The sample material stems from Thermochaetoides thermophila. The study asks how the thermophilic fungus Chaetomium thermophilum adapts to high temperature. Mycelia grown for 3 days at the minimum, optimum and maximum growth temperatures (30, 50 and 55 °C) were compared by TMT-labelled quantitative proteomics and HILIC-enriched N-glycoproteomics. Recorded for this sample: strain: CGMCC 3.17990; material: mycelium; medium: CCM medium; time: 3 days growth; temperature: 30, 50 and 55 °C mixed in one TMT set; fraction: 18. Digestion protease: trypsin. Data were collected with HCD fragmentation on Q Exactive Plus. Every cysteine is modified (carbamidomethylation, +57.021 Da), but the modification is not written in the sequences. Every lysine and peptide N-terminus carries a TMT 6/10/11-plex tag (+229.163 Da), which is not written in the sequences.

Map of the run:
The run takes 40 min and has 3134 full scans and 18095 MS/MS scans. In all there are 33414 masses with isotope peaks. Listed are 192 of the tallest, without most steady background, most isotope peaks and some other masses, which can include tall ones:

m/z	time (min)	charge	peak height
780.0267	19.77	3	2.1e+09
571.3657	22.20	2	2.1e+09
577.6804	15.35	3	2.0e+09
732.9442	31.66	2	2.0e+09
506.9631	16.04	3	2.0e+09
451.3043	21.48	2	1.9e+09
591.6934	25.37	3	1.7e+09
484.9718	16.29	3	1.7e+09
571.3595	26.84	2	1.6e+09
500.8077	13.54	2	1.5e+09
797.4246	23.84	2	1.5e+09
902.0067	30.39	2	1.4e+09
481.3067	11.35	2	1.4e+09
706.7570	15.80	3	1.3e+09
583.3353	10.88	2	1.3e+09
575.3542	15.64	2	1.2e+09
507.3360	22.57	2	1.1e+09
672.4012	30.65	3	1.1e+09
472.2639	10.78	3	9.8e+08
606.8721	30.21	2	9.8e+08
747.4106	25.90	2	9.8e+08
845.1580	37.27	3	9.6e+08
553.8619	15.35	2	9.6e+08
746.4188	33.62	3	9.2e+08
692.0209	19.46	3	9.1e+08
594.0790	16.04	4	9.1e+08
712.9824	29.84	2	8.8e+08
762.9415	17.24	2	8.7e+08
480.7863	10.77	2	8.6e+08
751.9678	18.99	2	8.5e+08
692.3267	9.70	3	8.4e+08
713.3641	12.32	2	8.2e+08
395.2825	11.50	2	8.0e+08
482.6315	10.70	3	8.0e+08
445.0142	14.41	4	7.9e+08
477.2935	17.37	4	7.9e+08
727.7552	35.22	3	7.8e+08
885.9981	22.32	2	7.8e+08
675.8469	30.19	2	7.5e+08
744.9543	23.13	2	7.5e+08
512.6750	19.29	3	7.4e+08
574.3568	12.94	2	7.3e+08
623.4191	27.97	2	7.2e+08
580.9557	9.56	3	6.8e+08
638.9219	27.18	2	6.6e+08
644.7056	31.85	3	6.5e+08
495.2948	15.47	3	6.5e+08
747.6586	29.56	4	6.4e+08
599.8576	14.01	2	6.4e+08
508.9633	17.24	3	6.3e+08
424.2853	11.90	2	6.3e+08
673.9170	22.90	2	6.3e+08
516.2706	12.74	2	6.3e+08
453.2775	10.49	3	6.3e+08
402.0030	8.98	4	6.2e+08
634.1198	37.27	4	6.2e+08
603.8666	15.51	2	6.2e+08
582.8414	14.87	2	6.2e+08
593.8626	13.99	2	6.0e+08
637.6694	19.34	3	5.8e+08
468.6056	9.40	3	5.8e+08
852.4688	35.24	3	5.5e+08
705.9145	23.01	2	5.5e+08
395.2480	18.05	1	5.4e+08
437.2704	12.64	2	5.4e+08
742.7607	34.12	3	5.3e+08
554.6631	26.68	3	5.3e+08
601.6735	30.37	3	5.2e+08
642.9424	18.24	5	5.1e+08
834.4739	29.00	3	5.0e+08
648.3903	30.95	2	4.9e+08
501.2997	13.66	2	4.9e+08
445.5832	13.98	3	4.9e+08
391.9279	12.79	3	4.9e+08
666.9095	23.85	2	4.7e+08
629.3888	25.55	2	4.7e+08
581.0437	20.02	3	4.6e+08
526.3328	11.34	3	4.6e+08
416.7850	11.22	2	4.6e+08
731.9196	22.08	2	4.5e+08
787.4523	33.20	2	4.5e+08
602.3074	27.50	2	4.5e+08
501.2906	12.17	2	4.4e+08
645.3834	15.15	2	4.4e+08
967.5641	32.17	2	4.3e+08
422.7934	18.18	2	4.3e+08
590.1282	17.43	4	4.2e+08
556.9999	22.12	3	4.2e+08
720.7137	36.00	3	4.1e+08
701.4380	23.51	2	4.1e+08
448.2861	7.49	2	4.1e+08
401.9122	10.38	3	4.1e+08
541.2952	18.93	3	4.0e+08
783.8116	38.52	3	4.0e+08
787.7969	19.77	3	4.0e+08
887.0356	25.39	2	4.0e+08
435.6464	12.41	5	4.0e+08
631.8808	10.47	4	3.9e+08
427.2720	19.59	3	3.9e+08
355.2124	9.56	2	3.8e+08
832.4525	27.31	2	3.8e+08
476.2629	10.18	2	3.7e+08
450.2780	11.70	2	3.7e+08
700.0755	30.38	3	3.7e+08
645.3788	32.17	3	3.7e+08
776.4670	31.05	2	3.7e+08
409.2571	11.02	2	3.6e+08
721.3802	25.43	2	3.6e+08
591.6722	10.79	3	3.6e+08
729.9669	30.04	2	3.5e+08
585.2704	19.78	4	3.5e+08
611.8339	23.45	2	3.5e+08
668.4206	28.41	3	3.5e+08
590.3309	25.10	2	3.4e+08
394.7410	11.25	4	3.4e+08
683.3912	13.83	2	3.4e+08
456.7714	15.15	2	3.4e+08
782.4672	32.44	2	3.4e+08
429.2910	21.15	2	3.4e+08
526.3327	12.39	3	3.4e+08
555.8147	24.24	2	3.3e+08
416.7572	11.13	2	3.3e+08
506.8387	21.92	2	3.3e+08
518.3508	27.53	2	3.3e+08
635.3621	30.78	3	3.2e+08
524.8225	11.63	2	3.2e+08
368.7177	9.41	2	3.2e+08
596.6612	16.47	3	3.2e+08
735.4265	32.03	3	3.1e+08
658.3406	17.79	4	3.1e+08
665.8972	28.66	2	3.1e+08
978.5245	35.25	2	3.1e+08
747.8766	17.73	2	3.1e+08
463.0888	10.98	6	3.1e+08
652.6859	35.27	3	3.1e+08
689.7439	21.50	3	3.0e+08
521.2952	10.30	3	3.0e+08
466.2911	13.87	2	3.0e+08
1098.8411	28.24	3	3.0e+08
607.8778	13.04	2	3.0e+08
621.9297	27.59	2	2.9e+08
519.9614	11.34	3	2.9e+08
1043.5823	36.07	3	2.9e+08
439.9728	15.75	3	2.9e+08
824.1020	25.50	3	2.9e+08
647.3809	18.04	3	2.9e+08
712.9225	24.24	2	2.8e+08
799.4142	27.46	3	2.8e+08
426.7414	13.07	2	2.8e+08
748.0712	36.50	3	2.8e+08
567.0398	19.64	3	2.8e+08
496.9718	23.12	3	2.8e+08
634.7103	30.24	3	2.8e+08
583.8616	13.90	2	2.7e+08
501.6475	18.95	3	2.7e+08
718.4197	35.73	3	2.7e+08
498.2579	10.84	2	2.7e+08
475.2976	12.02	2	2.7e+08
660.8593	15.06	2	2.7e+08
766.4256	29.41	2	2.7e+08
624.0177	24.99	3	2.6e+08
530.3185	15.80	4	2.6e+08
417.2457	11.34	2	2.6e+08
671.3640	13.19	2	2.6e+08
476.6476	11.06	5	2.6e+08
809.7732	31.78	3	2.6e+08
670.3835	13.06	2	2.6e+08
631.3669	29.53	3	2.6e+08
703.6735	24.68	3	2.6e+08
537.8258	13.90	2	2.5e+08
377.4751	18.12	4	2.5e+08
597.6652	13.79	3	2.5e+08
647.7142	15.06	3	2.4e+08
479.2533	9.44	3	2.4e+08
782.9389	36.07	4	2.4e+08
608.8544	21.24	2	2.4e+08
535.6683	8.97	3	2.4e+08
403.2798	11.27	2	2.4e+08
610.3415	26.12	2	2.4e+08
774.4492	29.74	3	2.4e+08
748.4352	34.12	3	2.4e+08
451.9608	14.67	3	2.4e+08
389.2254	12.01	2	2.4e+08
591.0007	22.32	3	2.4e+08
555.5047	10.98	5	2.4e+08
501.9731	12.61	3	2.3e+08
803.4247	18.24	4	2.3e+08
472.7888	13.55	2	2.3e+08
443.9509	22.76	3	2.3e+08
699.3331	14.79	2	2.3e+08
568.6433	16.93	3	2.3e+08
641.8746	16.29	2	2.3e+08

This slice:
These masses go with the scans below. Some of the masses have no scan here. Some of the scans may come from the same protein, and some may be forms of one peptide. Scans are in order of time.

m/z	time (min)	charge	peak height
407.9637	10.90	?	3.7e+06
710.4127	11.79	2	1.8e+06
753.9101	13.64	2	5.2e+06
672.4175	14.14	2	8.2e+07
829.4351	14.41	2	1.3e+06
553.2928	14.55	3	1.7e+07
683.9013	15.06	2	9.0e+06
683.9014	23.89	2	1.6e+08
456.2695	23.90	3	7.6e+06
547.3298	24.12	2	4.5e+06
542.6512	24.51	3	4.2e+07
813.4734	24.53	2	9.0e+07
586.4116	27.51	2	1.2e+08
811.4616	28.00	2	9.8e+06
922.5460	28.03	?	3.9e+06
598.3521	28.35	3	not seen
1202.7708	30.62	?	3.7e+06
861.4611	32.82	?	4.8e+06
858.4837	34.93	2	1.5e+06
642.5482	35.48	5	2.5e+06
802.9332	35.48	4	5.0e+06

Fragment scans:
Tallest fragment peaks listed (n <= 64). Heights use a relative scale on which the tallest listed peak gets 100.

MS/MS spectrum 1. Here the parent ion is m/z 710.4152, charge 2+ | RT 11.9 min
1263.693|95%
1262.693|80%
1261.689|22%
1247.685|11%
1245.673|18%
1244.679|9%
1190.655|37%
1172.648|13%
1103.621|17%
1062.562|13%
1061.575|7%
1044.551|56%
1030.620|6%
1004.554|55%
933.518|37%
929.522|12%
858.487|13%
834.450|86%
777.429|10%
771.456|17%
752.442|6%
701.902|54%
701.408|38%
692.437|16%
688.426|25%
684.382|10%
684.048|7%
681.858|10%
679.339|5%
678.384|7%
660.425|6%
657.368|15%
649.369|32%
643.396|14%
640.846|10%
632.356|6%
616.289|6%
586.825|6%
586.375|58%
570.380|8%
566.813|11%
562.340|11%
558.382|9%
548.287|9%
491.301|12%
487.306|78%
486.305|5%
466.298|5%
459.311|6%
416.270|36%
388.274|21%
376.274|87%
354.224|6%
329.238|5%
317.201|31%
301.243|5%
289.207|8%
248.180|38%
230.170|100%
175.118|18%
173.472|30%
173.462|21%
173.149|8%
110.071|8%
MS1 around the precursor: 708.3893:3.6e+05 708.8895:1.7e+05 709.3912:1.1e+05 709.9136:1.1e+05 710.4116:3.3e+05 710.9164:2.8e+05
Peptide call: SVAVGQSADK - 0.99
From: Prohibitin-like protein (CTHT_0006590, G0RYG3, Chaetomium thermophilum)
Marked peaks:
230.170	whole tag
376.274	y1
834.450	y6
487.306	b3
586.375	b4
1044.551	b9
1004.554	y8
701.902	precursor-NH3++
701.408	precursor-H2O++
933.518	y7
416.270	b2
649.369	y4
317.201	b1
388.274	a2
771.456	b6
1103.621	y9
643.396	b5
858.487	b7
491.301	y2
929.522	b8
562.340	y3
777.429	y5
558.382	a4
289.207	a1
459.311	a3

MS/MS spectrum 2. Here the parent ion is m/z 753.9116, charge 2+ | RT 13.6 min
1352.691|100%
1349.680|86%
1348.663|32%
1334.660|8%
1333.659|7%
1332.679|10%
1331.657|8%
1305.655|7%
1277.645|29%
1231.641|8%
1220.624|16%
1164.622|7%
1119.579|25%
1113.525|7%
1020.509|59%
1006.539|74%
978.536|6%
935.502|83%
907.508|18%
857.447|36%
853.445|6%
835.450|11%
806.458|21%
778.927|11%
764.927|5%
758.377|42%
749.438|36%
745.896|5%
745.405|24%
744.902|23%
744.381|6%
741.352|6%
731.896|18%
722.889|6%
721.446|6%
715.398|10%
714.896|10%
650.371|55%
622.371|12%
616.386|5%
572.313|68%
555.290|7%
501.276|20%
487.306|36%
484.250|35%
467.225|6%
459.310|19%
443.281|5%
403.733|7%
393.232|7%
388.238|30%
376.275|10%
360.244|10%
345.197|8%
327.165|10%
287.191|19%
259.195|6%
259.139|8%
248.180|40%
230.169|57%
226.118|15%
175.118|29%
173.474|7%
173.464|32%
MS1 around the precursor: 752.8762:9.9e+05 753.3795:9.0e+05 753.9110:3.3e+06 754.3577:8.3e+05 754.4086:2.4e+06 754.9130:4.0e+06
Peptide call: GTVYVGEAPQTR - 0.99
From: Signal peptidase complex subunit 2 (CTHT_0009190, G0S091, Chaetomium thermophilum)
Marked peaks:
935.502	b7
1006.539	b8
572.313	y5
1020.509	y9
230.169	whole tag
650.371	b4
758.377	y7
857.447	y8
749.438	b5
487.306	b3
484.250	y4-NH3
388.238	b2
175.118	y1
1119.579	y10
745.405	precursor-H2O++ 13C
744.902	precursor-H2O++
806.458	b6
501.276	y4
287.191	b1
459.310	a3
907.508	a7
1220.624	y11
226.118	int PQ
622.371	a4
327.165	int PQT
360.244	a2
259.139	y2-NH3
1231.641	b10
555.290	y5-NH3
721.446	a5
259.195	a1
741.352	y7-NH3

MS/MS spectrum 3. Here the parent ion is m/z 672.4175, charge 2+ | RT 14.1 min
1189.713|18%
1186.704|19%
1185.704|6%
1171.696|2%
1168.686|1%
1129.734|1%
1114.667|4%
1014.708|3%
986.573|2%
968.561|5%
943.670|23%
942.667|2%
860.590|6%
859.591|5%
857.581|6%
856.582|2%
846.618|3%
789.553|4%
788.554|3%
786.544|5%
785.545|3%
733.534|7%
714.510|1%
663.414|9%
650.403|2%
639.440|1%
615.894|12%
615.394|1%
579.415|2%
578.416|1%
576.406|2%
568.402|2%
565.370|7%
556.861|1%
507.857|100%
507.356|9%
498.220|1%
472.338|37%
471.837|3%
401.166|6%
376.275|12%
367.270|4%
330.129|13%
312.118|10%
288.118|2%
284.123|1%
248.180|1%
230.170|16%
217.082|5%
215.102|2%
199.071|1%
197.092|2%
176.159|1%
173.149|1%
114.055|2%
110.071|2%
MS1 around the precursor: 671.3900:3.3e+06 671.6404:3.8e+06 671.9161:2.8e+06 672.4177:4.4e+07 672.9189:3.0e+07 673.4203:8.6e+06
Peptide call: no confident match

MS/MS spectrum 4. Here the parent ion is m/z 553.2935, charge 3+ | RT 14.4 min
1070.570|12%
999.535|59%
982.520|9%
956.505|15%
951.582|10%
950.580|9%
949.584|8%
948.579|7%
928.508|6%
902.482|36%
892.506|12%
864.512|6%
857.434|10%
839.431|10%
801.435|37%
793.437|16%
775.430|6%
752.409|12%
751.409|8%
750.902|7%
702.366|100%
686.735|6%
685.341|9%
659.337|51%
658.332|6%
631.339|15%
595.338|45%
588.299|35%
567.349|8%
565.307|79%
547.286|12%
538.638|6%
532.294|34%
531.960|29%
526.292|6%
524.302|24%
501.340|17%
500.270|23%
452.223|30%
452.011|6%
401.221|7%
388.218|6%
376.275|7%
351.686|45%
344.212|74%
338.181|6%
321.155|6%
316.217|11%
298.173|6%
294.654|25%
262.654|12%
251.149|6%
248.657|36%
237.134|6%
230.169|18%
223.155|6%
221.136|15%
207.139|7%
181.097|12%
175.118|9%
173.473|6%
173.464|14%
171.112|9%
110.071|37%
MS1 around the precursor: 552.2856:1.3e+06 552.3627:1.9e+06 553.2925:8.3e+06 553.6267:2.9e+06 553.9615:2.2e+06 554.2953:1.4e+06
Peptide call: NPM[Oxidation]APTVHLNYR - 0.99
From: coproporphyrinogen oxidase (CTHT_0005000, G0RY10, Chaetomium thermophilum)
Marked peaks:
702.366	y5
565.307	y4
344.212	b1
999.535	y8
659.337	b4
351.686	y5++
595.338	b4-CH4SO
110.071	imm. H
801.435	y6
902.482	y7
588.299	b3
532.294	precursor-CH4SO+++ 13C
452.223	y3
531.960	precursor-CH4SO+++
524.302	b3-CH4SO
500.270	y8++
230.169	whole tag
793.437	b6-CH4SO
631.339	a4
956.505	b7
892.506	b7-CH4SO
547.286	b8++
1070.570	y9
316.217	a1
857.434	b6
839.431	b6-H2O
175.118	y1
685.341	y5-NH3
401.221	y6++
338.181	y2
298.173	int PTV
321.155	y2-NH3
251.149	int HL
928.508	a7
223.155	int HL-CO
237.134	int VH

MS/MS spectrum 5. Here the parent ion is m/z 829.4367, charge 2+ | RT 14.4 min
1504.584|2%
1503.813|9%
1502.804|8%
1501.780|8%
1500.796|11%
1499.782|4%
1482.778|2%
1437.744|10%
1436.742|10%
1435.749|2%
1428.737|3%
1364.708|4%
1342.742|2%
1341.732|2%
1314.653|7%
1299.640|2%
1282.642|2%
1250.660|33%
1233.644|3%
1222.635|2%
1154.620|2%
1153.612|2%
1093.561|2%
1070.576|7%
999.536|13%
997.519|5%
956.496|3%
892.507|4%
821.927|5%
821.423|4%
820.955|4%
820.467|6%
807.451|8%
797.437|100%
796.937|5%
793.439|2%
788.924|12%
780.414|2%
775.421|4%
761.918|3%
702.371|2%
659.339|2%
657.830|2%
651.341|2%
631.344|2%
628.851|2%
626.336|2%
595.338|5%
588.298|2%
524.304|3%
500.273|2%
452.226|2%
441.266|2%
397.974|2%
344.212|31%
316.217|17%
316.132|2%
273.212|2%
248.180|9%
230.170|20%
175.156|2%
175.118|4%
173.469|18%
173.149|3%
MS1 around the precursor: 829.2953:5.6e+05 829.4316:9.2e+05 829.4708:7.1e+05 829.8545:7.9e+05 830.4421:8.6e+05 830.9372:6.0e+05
The same neutral mass as scan 4, at another charge and at about the same time. The peaks in common include that scan's b4, b7, y1, y3, y5, y8, y8++ and y9.
Peptide call: NPM[Oxidation]APTVHLNYR - 0.99
From: coproporphyrinogen oxidase (CTHT_0005000, G0RY10, Chaetomium thermophilum)
Marked peaks:
797.437	precursor-CH4SO++
1250.660	y11-CH4SO
344.212	b1
230.170	whole tag
316.217	a1
999.536	y8
1070.576	y9
1314.653	y11
595.338	b4-CH4SO
175.118	y1
892.507	b7-CH4SO
956.496	b7
524.304	b3-CH4SO
1154.620	y10-CH4SO 13C
659.339	b4
588.298	b3
702.371	y5
657.830	y11++
1153.612	y10-CH4SO
500.273	y8++
452.226	y3
631.344	a4
793.439	b6-CH4SO
1093.561	b8
316.132	int PM[Oxidation]A
441.266	b2

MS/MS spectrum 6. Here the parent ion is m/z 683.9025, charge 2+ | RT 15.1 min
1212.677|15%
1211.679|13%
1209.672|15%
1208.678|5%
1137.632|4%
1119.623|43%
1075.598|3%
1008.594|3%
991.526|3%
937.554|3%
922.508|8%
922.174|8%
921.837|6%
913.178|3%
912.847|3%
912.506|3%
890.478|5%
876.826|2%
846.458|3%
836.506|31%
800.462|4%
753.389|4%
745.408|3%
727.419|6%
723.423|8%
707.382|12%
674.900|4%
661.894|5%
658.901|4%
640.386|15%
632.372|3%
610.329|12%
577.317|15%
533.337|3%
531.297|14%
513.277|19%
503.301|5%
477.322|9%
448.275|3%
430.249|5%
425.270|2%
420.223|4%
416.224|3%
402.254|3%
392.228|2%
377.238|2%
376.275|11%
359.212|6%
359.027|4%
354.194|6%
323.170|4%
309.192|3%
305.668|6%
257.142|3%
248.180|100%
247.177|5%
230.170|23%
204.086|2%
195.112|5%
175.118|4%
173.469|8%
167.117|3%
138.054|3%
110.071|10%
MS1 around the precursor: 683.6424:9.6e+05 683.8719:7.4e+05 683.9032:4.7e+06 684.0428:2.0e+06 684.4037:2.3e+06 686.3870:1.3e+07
Peptide call: EALEAFTK - 0.90
From: Ysc84 actin-binding domain-containing protein (CTHT_0020290, G0S3A4, Chaetomium thermophilum)
Marked peaks:
230.170	whole tag
376.275	y1
477.322	y2
359.212	b1
430.249	b2
890.478	b6
674.900	precursor-H2O++
991.526	b7
937.554	y6
1008.594	y7
402.254	a2

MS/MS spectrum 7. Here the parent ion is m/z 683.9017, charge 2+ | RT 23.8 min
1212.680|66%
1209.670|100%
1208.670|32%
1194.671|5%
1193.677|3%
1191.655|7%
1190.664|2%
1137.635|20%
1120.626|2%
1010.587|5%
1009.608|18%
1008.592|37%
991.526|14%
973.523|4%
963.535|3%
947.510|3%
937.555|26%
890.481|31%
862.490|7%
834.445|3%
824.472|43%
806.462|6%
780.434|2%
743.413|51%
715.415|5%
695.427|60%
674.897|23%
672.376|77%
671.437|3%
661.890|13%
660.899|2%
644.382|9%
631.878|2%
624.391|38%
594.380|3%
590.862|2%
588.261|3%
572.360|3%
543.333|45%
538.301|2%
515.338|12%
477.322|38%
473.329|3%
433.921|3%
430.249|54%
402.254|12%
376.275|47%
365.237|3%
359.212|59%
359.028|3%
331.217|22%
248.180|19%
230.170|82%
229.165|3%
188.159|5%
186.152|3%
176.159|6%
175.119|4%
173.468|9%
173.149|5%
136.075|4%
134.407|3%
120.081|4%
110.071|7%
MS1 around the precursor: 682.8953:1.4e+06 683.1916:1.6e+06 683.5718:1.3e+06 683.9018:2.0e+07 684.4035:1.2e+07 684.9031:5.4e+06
Same precursor as scan 6, but 9 min later. Recurring here: scan 6's b1, b2, b6, b7, y1, y2, y6 and y7.
Peptide call: EALEAFTK - 0.99
From: Ysc84 actin-binding domain-containing protein (CTHT_0020290, G0S3A4, Chaetomium thermophilum)
Marked peaks:
230.170	whole tag
672.376	b4
695.427	y4
359.212	b1
430.249	b2
743.413	b5
376.275	y1
543.333	b3
824.472	y5
624.391	y3
477.322	y2
1008.592	y7
890.481	b6
937.555	y6
674.897	precursor-H2O++
331.217	a1
991.526	b7
515.338	a3
402.254	a2
644.382	a4
862.490	a6
806.462	y5-H2O
715.415	a5
120.081	imm. F
973.523	b7-H2O
963.535	a7

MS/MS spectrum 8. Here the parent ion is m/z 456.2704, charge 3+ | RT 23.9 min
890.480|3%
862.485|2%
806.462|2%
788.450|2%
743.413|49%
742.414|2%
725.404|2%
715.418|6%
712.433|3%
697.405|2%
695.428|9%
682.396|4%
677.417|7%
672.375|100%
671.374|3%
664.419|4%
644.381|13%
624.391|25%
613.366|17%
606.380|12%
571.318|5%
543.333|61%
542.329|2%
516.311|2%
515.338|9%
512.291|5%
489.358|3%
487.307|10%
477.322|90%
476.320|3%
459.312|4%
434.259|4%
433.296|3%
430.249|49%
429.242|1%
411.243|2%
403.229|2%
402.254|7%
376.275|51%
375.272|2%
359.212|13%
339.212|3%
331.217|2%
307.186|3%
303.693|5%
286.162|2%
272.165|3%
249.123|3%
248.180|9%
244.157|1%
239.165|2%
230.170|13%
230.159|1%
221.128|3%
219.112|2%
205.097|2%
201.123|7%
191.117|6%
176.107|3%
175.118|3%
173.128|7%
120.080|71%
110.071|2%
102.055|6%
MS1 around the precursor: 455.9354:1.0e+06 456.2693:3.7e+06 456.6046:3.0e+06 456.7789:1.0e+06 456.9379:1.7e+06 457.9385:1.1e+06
The same neutral mass as scan 7, at another charge and at about the same time. Shared peaks include scan 7's b3, b4, b5, b6, y1, y2, y3 and y4.
Peptide call: EALEAFTK - 0.99
From: Ysc84 actin-binding domain-containing protein (CTHT_0020290, G0S3A4, Chaetomium thermophilum)
Marked peaks:
672.375	b4
477.322	y2
120.080	imm. F
543.333	b3
376.275	y1
743.413	b5
430.249	b2
624.391	y3
644.381	a4
359.212	b1
230.170	whole tag
606.380	y3-H2O
695.428	y4
515.338	a3
402.254	a2
677.417	y4-H2O
715.418	a5
191.117	int AF-CO
102.055	imm. E
303.693	y3-H2O++
459.312	y2-H2O
221.128	int FT-CO
339.212	y4-H2O++
890.480	b6
249.123	int FT
725.404	b5-H2O
239.165	y2++
331.217	a1
806.462	y5-H2O
862.485	a6
219.112	int AF
230.159	y2-H2O++

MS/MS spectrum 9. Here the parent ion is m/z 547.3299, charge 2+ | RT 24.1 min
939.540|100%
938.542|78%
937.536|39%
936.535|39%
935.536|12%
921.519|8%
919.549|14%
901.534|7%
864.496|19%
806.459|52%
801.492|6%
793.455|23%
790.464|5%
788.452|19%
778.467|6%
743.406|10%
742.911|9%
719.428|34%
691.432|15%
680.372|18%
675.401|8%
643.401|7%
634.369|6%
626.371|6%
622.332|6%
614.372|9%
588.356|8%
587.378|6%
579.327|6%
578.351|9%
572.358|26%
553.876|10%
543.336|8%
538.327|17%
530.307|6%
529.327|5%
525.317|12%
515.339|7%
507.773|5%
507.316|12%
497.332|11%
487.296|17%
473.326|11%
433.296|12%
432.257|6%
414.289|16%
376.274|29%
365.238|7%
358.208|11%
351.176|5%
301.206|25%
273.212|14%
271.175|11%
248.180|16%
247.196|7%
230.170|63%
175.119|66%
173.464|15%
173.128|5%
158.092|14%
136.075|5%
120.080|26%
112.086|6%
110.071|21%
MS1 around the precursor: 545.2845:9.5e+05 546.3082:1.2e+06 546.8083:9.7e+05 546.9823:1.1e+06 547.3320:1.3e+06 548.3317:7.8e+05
Peptide call: ALTGFSLR - 0.99
From: Protein kinase domain-containing protein (CTHT_0011720, G0S0Y9, Chaetomium thermophilum)
Marked peaks:
175.119	y1
230.170	whole tag
806.459	b6
719.428	b5
120.080	imm. F
572.358	b4
301.206	b1
793.455	y7
788.452	b6-H2O
680.372	y6
538.327	precursor-H2O++
414.289	b2
691.432	a5
273.212	a1
919.549	b7
158.092	y1-NH3
358.208	y3-NH3
271.175	y2-NH3
497.332	b3-H2O
901.534	b7-H2O
515.339	b3
112.086	imm. R-NH3
579.327	y5
778.467	a6

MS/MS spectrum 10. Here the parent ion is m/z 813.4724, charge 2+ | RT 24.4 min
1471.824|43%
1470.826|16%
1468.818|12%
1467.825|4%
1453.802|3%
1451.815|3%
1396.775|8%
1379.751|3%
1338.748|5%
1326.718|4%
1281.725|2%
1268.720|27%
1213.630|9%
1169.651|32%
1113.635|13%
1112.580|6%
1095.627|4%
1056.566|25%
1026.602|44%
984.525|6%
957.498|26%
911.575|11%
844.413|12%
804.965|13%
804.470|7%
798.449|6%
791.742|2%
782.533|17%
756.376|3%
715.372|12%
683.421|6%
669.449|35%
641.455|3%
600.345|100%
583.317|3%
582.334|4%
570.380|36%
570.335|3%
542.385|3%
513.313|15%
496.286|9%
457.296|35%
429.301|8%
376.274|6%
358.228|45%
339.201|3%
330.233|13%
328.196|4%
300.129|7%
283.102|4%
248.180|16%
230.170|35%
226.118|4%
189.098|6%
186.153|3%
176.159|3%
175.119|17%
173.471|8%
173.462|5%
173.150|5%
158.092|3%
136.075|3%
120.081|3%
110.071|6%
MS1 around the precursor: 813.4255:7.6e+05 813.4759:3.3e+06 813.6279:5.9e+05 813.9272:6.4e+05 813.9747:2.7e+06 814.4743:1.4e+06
Peptide call: QVLVLEDSPAGIR - 0.99
From: Dl-glycerol-3-phosphatase-like protein (CTHT_0059930, G0SEW4, Chaetomium thermophilum)
Marked peaks:
600.345	y6
358.228	b1
1026.602	b7
570.380	b3
457.296	b2
230.170	whole tag
669.449	b4
1169.651	y11
1268.720	y12
957.498	y9
1056.566	y10
175.119	y1
782.533	b5
513.313	y5
1113.635	b8
330.233	a1
804.965	precursor-NH3++
715.372	y7
844.413	y8
911.575	b6
496.286	y5-NH3
429.301	a2
804.470	precursor-H2O++
1338.748	b11
226.118	int PAG
582.334	y6-H2O
1095.627	b8-H2O
328.196	y3-NH3
641.455	a4
583.317	y6-NH3
158.092	y1-NH3
339.201	int PAGI
542.385	a3
1281.725	b10

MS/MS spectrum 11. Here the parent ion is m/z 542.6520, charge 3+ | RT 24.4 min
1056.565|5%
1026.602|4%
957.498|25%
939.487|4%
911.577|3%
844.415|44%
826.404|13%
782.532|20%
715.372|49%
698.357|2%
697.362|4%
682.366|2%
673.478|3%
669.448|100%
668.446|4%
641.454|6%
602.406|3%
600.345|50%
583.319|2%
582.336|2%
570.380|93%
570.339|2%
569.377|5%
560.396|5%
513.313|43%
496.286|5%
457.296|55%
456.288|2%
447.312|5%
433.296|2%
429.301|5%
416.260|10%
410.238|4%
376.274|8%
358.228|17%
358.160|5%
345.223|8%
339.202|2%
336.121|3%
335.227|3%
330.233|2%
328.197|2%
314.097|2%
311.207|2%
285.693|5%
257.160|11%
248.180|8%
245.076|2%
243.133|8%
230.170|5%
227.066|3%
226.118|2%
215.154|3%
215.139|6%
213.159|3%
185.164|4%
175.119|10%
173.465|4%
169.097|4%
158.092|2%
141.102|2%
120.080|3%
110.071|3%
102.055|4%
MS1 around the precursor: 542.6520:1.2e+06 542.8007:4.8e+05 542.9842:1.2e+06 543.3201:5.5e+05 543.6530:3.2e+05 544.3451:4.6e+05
Same neutral mass as scan 10, at another charge and at about the same time. The peaks in common include that scan's b7, y1, y5, y6, y7, y8, y9 and y10.
Peptide call: QVLVLEDSPAGIR - 0.99
From: Dl-glycerol-3-phosphatase-like protein (CTHT_0059930, G0SEW4, Chaetomium thermophilum)
Marked peaks:
669.448	b4
570.380	b3
457.296	b2
600.345	y6
715.372	y7
844.415	y8
513.313	y5
957.498	y9
782.532	b5
358.228	b1
826.404	y8-H2O
257.160	y5++
175.119	y1
416.260	y4
345.223	y3
243.133	int LE
641.454	a4
215.139	int LE-CO
1056.565	y10
230.170	whole tag
496.286	y5-NH3
358.160	int LED
429.301	a2
169.097	int PA
102.055	imm. E
1026.602	b7
697.362	y7-H2O
185.164	int VL-CO
939.487	y9-H2O
213.159	int VL
911.577	b6
227.066	int ED-H2O
245.076	int ED
339.202	int PAGI
328.197	y3-NH3
226.118	int PAG
141.102	int PA-CO
330.233	a1
582.336	y6-H2O
158.092	y1-NH3
583.319	y6-NH3

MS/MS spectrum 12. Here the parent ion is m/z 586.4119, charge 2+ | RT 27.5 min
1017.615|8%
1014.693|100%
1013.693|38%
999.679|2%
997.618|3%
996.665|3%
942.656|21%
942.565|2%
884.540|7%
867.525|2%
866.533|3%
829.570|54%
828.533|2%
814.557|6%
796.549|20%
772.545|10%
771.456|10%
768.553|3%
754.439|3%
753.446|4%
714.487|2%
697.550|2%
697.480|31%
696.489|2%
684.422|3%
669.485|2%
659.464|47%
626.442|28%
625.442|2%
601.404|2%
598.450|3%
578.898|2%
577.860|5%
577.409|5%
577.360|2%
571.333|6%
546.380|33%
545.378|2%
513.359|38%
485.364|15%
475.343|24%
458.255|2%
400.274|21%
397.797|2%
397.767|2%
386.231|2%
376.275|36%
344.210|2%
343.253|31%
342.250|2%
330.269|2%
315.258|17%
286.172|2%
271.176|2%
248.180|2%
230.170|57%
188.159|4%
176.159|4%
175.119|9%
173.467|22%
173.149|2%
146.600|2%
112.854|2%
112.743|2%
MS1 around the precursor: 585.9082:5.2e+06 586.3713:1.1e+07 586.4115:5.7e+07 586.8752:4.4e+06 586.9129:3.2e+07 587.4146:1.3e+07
Peptide call: LGILAVK - 0.99
From: T-complex protein 1 subunit delta (CTHT_0054460, G0SBR0, Chaetomium thermophilum)
Marked peaks:
230.170	whole tag
829.570	y6
659.464	y4
513.359	b3
376.275	y1
546.380	y3
697.480	b5
343.253	b1
626.442	b4
475.343	y2
400.274	b2
796.549	b6
315.258	a1
485.364	a3
772.545	y5
577.409	precursor-H2O++
768.553	a6
598.450	a4
669.485	a5
Another precursor seems to contribute: NNLLSIIR/2 at m/z 586.37, with y1 175.119, b2 458.255, y5 601.404, b4 684.422, y6 714.487, b5 771.456, y7 828.533, b6 884.540, b7 997.618

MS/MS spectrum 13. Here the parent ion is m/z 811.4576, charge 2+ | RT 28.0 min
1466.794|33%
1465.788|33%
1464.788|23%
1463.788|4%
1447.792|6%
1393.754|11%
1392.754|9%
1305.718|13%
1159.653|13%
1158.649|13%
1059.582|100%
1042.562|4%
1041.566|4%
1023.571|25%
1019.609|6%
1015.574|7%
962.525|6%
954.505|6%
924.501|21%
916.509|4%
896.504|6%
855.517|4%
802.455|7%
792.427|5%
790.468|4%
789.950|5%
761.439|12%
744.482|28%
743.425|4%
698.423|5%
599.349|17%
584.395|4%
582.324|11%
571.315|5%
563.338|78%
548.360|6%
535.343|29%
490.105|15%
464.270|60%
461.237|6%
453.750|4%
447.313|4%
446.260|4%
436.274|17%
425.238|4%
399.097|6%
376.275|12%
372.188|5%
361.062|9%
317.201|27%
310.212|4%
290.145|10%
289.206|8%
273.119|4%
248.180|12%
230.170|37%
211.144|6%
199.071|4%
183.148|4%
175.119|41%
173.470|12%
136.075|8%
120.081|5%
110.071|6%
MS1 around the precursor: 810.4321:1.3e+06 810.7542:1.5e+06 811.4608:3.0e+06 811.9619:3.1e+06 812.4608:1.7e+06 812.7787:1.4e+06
Peptide call: SFVPTYVPIVN[Deamidated]R - 0.99
From: coproporphyrinogen oxidase (CTHT_0005000, G0RY10, Chaetomium thermophilum)
Marked peaks:
1059.582	y9
563.338	b3
464.270	b2
175.119	y1
230.170	whole tag
535.343	a3
317.201	b1
1023.571	b7
924.501	b6
599.349	y5
436.274	a2
1159.653	y10 13C
1158.649	y10
1305.718	y11
761.439	b5
582.324	y5-NH3
290.145	y2
136.075	imm. Y
289.206	a1
802.455	precursor-H2O++
1447.792	b11
211.144	int PI
896.504	a6
461.237	int VPTY
962.525	y8
698.423	y6
120.081	imm. F
571.315	y10-NH3++
372.188	y3-NH3
1042.562	y9-NH3
310.212	int VPI
183.148	int PI-CO
743.425	b5-H2O
446.260	b2-H2O
1041.566	y9-H2O
425.238	int PIVN[Deamidated]
273.119	y2-NH3

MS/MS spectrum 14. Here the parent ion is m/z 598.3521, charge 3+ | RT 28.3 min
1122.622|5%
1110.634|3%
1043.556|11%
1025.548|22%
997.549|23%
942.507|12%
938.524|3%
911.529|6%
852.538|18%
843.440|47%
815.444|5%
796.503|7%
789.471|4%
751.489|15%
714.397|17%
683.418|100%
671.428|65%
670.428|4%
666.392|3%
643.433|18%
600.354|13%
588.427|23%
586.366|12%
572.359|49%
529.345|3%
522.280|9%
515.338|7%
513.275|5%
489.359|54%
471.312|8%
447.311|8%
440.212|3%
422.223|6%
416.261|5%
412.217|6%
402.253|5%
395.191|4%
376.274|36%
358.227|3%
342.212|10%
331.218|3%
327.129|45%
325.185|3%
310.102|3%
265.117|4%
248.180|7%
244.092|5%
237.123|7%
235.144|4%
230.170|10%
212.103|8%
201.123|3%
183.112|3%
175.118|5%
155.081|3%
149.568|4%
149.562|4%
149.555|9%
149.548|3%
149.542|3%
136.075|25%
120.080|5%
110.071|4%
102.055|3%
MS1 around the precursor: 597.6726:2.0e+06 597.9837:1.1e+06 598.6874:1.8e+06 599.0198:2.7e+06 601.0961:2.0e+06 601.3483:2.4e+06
Peptide call: TALGVPNDIPGLGIAR - 0.99
From: Arrestin-like N-terminal domain-containing protein (CTHT_0063780, G0SEH6, Chaetomium thermophilum)
Marked peaks:
683.418	y7
671.428	b5
572.359	b4
327.129	int PND
997.549	b8
643.433	a5
586.366	y6
230.170	whole tag
342.212	y7++
796.503	y8
515.338	b3
911.529	y9
402.253	b2
416.261	y4
175.118	y1
1122.622	y11
440.212	int PNDI
529.345	y5
666.392	y7-NH3
331.218	b1
1110.634	b9
325.185	int PGLG
Another precursor seems to contribute: QLENEVTYVLK/3 at m/z 598.69, with y1 376.274, b2 471.312, y2 489.359, y3 588.427, b3 600.354, b4 714.397, y4 751.489, b5 843.440, y5 852.538, b6 942.507, b7 1043.556

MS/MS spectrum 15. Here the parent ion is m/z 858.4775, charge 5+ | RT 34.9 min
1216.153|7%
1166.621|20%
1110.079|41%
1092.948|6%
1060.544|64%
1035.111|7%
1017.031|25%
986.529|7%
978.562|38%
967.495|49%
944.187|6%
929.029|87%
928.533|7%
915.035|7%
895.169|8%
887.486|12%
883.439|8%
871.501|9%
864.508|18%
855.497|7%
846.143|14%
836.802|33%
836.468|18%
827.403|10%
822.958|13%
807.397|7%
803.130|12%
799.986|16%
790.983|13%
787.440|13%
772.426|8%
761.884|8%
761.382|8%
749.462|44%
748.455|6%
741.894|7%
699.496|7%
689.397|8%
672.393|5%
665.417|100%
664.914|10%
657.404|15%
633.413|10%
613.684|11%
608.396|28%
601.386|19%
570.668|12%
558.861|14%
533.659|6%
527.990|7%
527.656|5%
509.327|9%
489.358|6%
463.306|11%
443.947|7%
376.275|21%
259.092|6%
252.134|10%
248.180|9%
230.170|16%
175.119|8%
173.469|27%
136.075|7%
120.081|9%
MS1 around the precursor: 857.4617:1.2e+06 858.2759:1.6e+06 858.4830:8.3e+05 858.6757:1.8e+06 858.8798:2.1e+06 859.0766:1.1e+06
Peptide call: no reliable match

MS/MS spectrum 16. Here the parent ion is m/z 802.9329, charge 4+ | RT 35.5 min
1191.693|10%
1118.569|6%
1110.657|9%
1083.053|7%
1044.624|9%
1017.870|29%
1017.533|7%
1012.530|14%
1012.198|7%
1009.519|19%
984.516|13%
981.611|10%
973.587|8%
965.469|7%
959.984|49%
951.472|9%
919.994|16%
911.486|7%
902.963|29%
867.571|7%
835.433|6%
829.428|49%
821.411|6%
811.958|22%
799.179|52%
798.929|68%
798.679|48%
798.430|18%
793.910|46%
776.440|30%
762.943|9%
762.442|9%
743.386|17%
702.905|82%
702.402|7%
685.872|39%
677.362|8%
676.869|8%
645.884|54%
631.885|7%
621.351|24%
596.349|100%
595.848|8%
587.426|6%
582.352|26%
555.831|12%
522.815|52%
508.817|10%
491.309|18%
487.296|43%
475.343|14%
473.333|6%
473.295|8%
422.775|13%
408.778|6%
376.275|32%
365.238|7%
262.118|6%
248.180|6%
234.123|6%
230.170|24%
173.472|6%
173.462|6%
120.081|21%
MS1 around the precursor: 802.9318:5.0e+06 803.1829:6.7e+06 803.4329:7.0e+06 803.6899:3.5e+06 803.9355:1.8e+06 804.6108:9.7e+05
Peptide call: KWAEAFVNFATDEMENYVKAR isolated at M+2 - 0.85
From: FAD-dependent oxidoreductase 2 FAD-binding domain-containing protein (CTHT_0020680, G0S3E1, Chaetomium thermophilum)
Marked peaks:
596.349	b6++
702.905	b8++
645.884	b7++
522.815	b5++
487.296	b4++
776.440	b9++
230.170	whole tag
811.958	b10++
120.081	imm. F
919.994	b12++
984.516	b13++
422.775	b3++
1191.693	b6
1044.624	b5
973.587	b4
911.486	b12-NH3++
587.426	b1

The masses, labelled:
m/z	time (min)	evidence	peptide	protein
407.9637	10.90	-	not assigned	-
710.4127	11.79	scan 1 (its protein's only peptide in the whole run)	SVAVGQSADK	Prohibitin-like protein (G0RYG3) (rests on one peptide)
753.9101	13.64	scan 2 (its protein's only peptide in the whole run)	GTVYVGEAPQTR	Signal peptidase complex subunit 2 (G0S091) (rests on one peptide)
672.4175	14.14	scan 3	not assigned	-
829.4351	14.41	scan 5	NPM[Oxidation]APTVHLNYR	coproporphyrinogen oxidase (G0RY10)
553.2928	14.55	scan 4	NPM[Oxidation]APTVHLNYR	coproporphyrinogen oxidase (G0RY10)
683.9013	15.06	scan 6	EALEAFTK	Ysc84 actin-binding domain-containing protein (G0S3A4)
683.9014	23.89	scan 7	EALEAFTK	Ysc84 actin-binding domain-containing protein (G0S3A4)
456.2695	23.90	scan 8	EALEAFTK	Ysc84 actin-binding domain-containing protein (G0S3A4)
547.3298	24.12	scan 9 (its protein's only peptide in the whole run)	ALTGFSLR	Protein kinase domain-containing protein (G0S0Y9) (rests on one peptide)
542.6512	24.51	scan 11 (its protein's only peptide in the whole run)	QVLVLEDSPAGIR	Dl-glycerol-3-phosphatase-like protein (G0SEW4) (rests on one peptide)
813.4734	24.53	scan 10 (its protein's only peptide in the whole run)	QVLVLEDSPAGIR	Dl-glycerol-3-phosphatase-like protein (G0SEW4) (rests on one peptide)
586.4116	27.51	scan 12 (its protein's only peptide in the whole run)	LGILAVK	T-complex protein 1 subunit delta (G0SBR0) (rests on one peptide)
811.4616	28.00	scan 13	SFVPTYVPIVN[Deamidated]R	coproporphyrinogen oxidase (G0RY10)
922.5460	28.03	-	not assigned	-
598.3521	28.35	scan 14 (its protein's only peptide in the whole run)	TALGVPNDIPGLGIAR	Arrestin-like N-terminal domain-containing protein (G0SEH6) (rests on one peptide)
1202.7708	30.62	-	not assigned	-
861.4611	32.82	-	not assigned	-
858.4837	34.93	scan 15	not assigned	-
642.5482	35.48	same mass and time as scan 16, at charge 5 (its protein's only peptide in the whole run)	KWAEAFVNFATDEMENYVKAR isolated at M+2	FAD-dependent oxidoreductase 2 FAD-binding domain-containing protein (G0S3E1) (rests on one peptide)
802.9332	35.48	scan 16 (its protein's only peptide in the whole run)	KWAEAFVNFATDEMENYVKAR isolated at M+2	FAD-dependent oxidoreductase 2 FAD-binding domain-containing protein (G0S3E1) (rests on one peptide)

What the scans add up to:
- Scans 4, 5 and 13: 2 peptides of coproporphyrinogen oxidase (CTHT_0005000, G0RY10, Chaetomium thermophilum). These scans cover residues 129-140 and 244-255 of its 337 residues.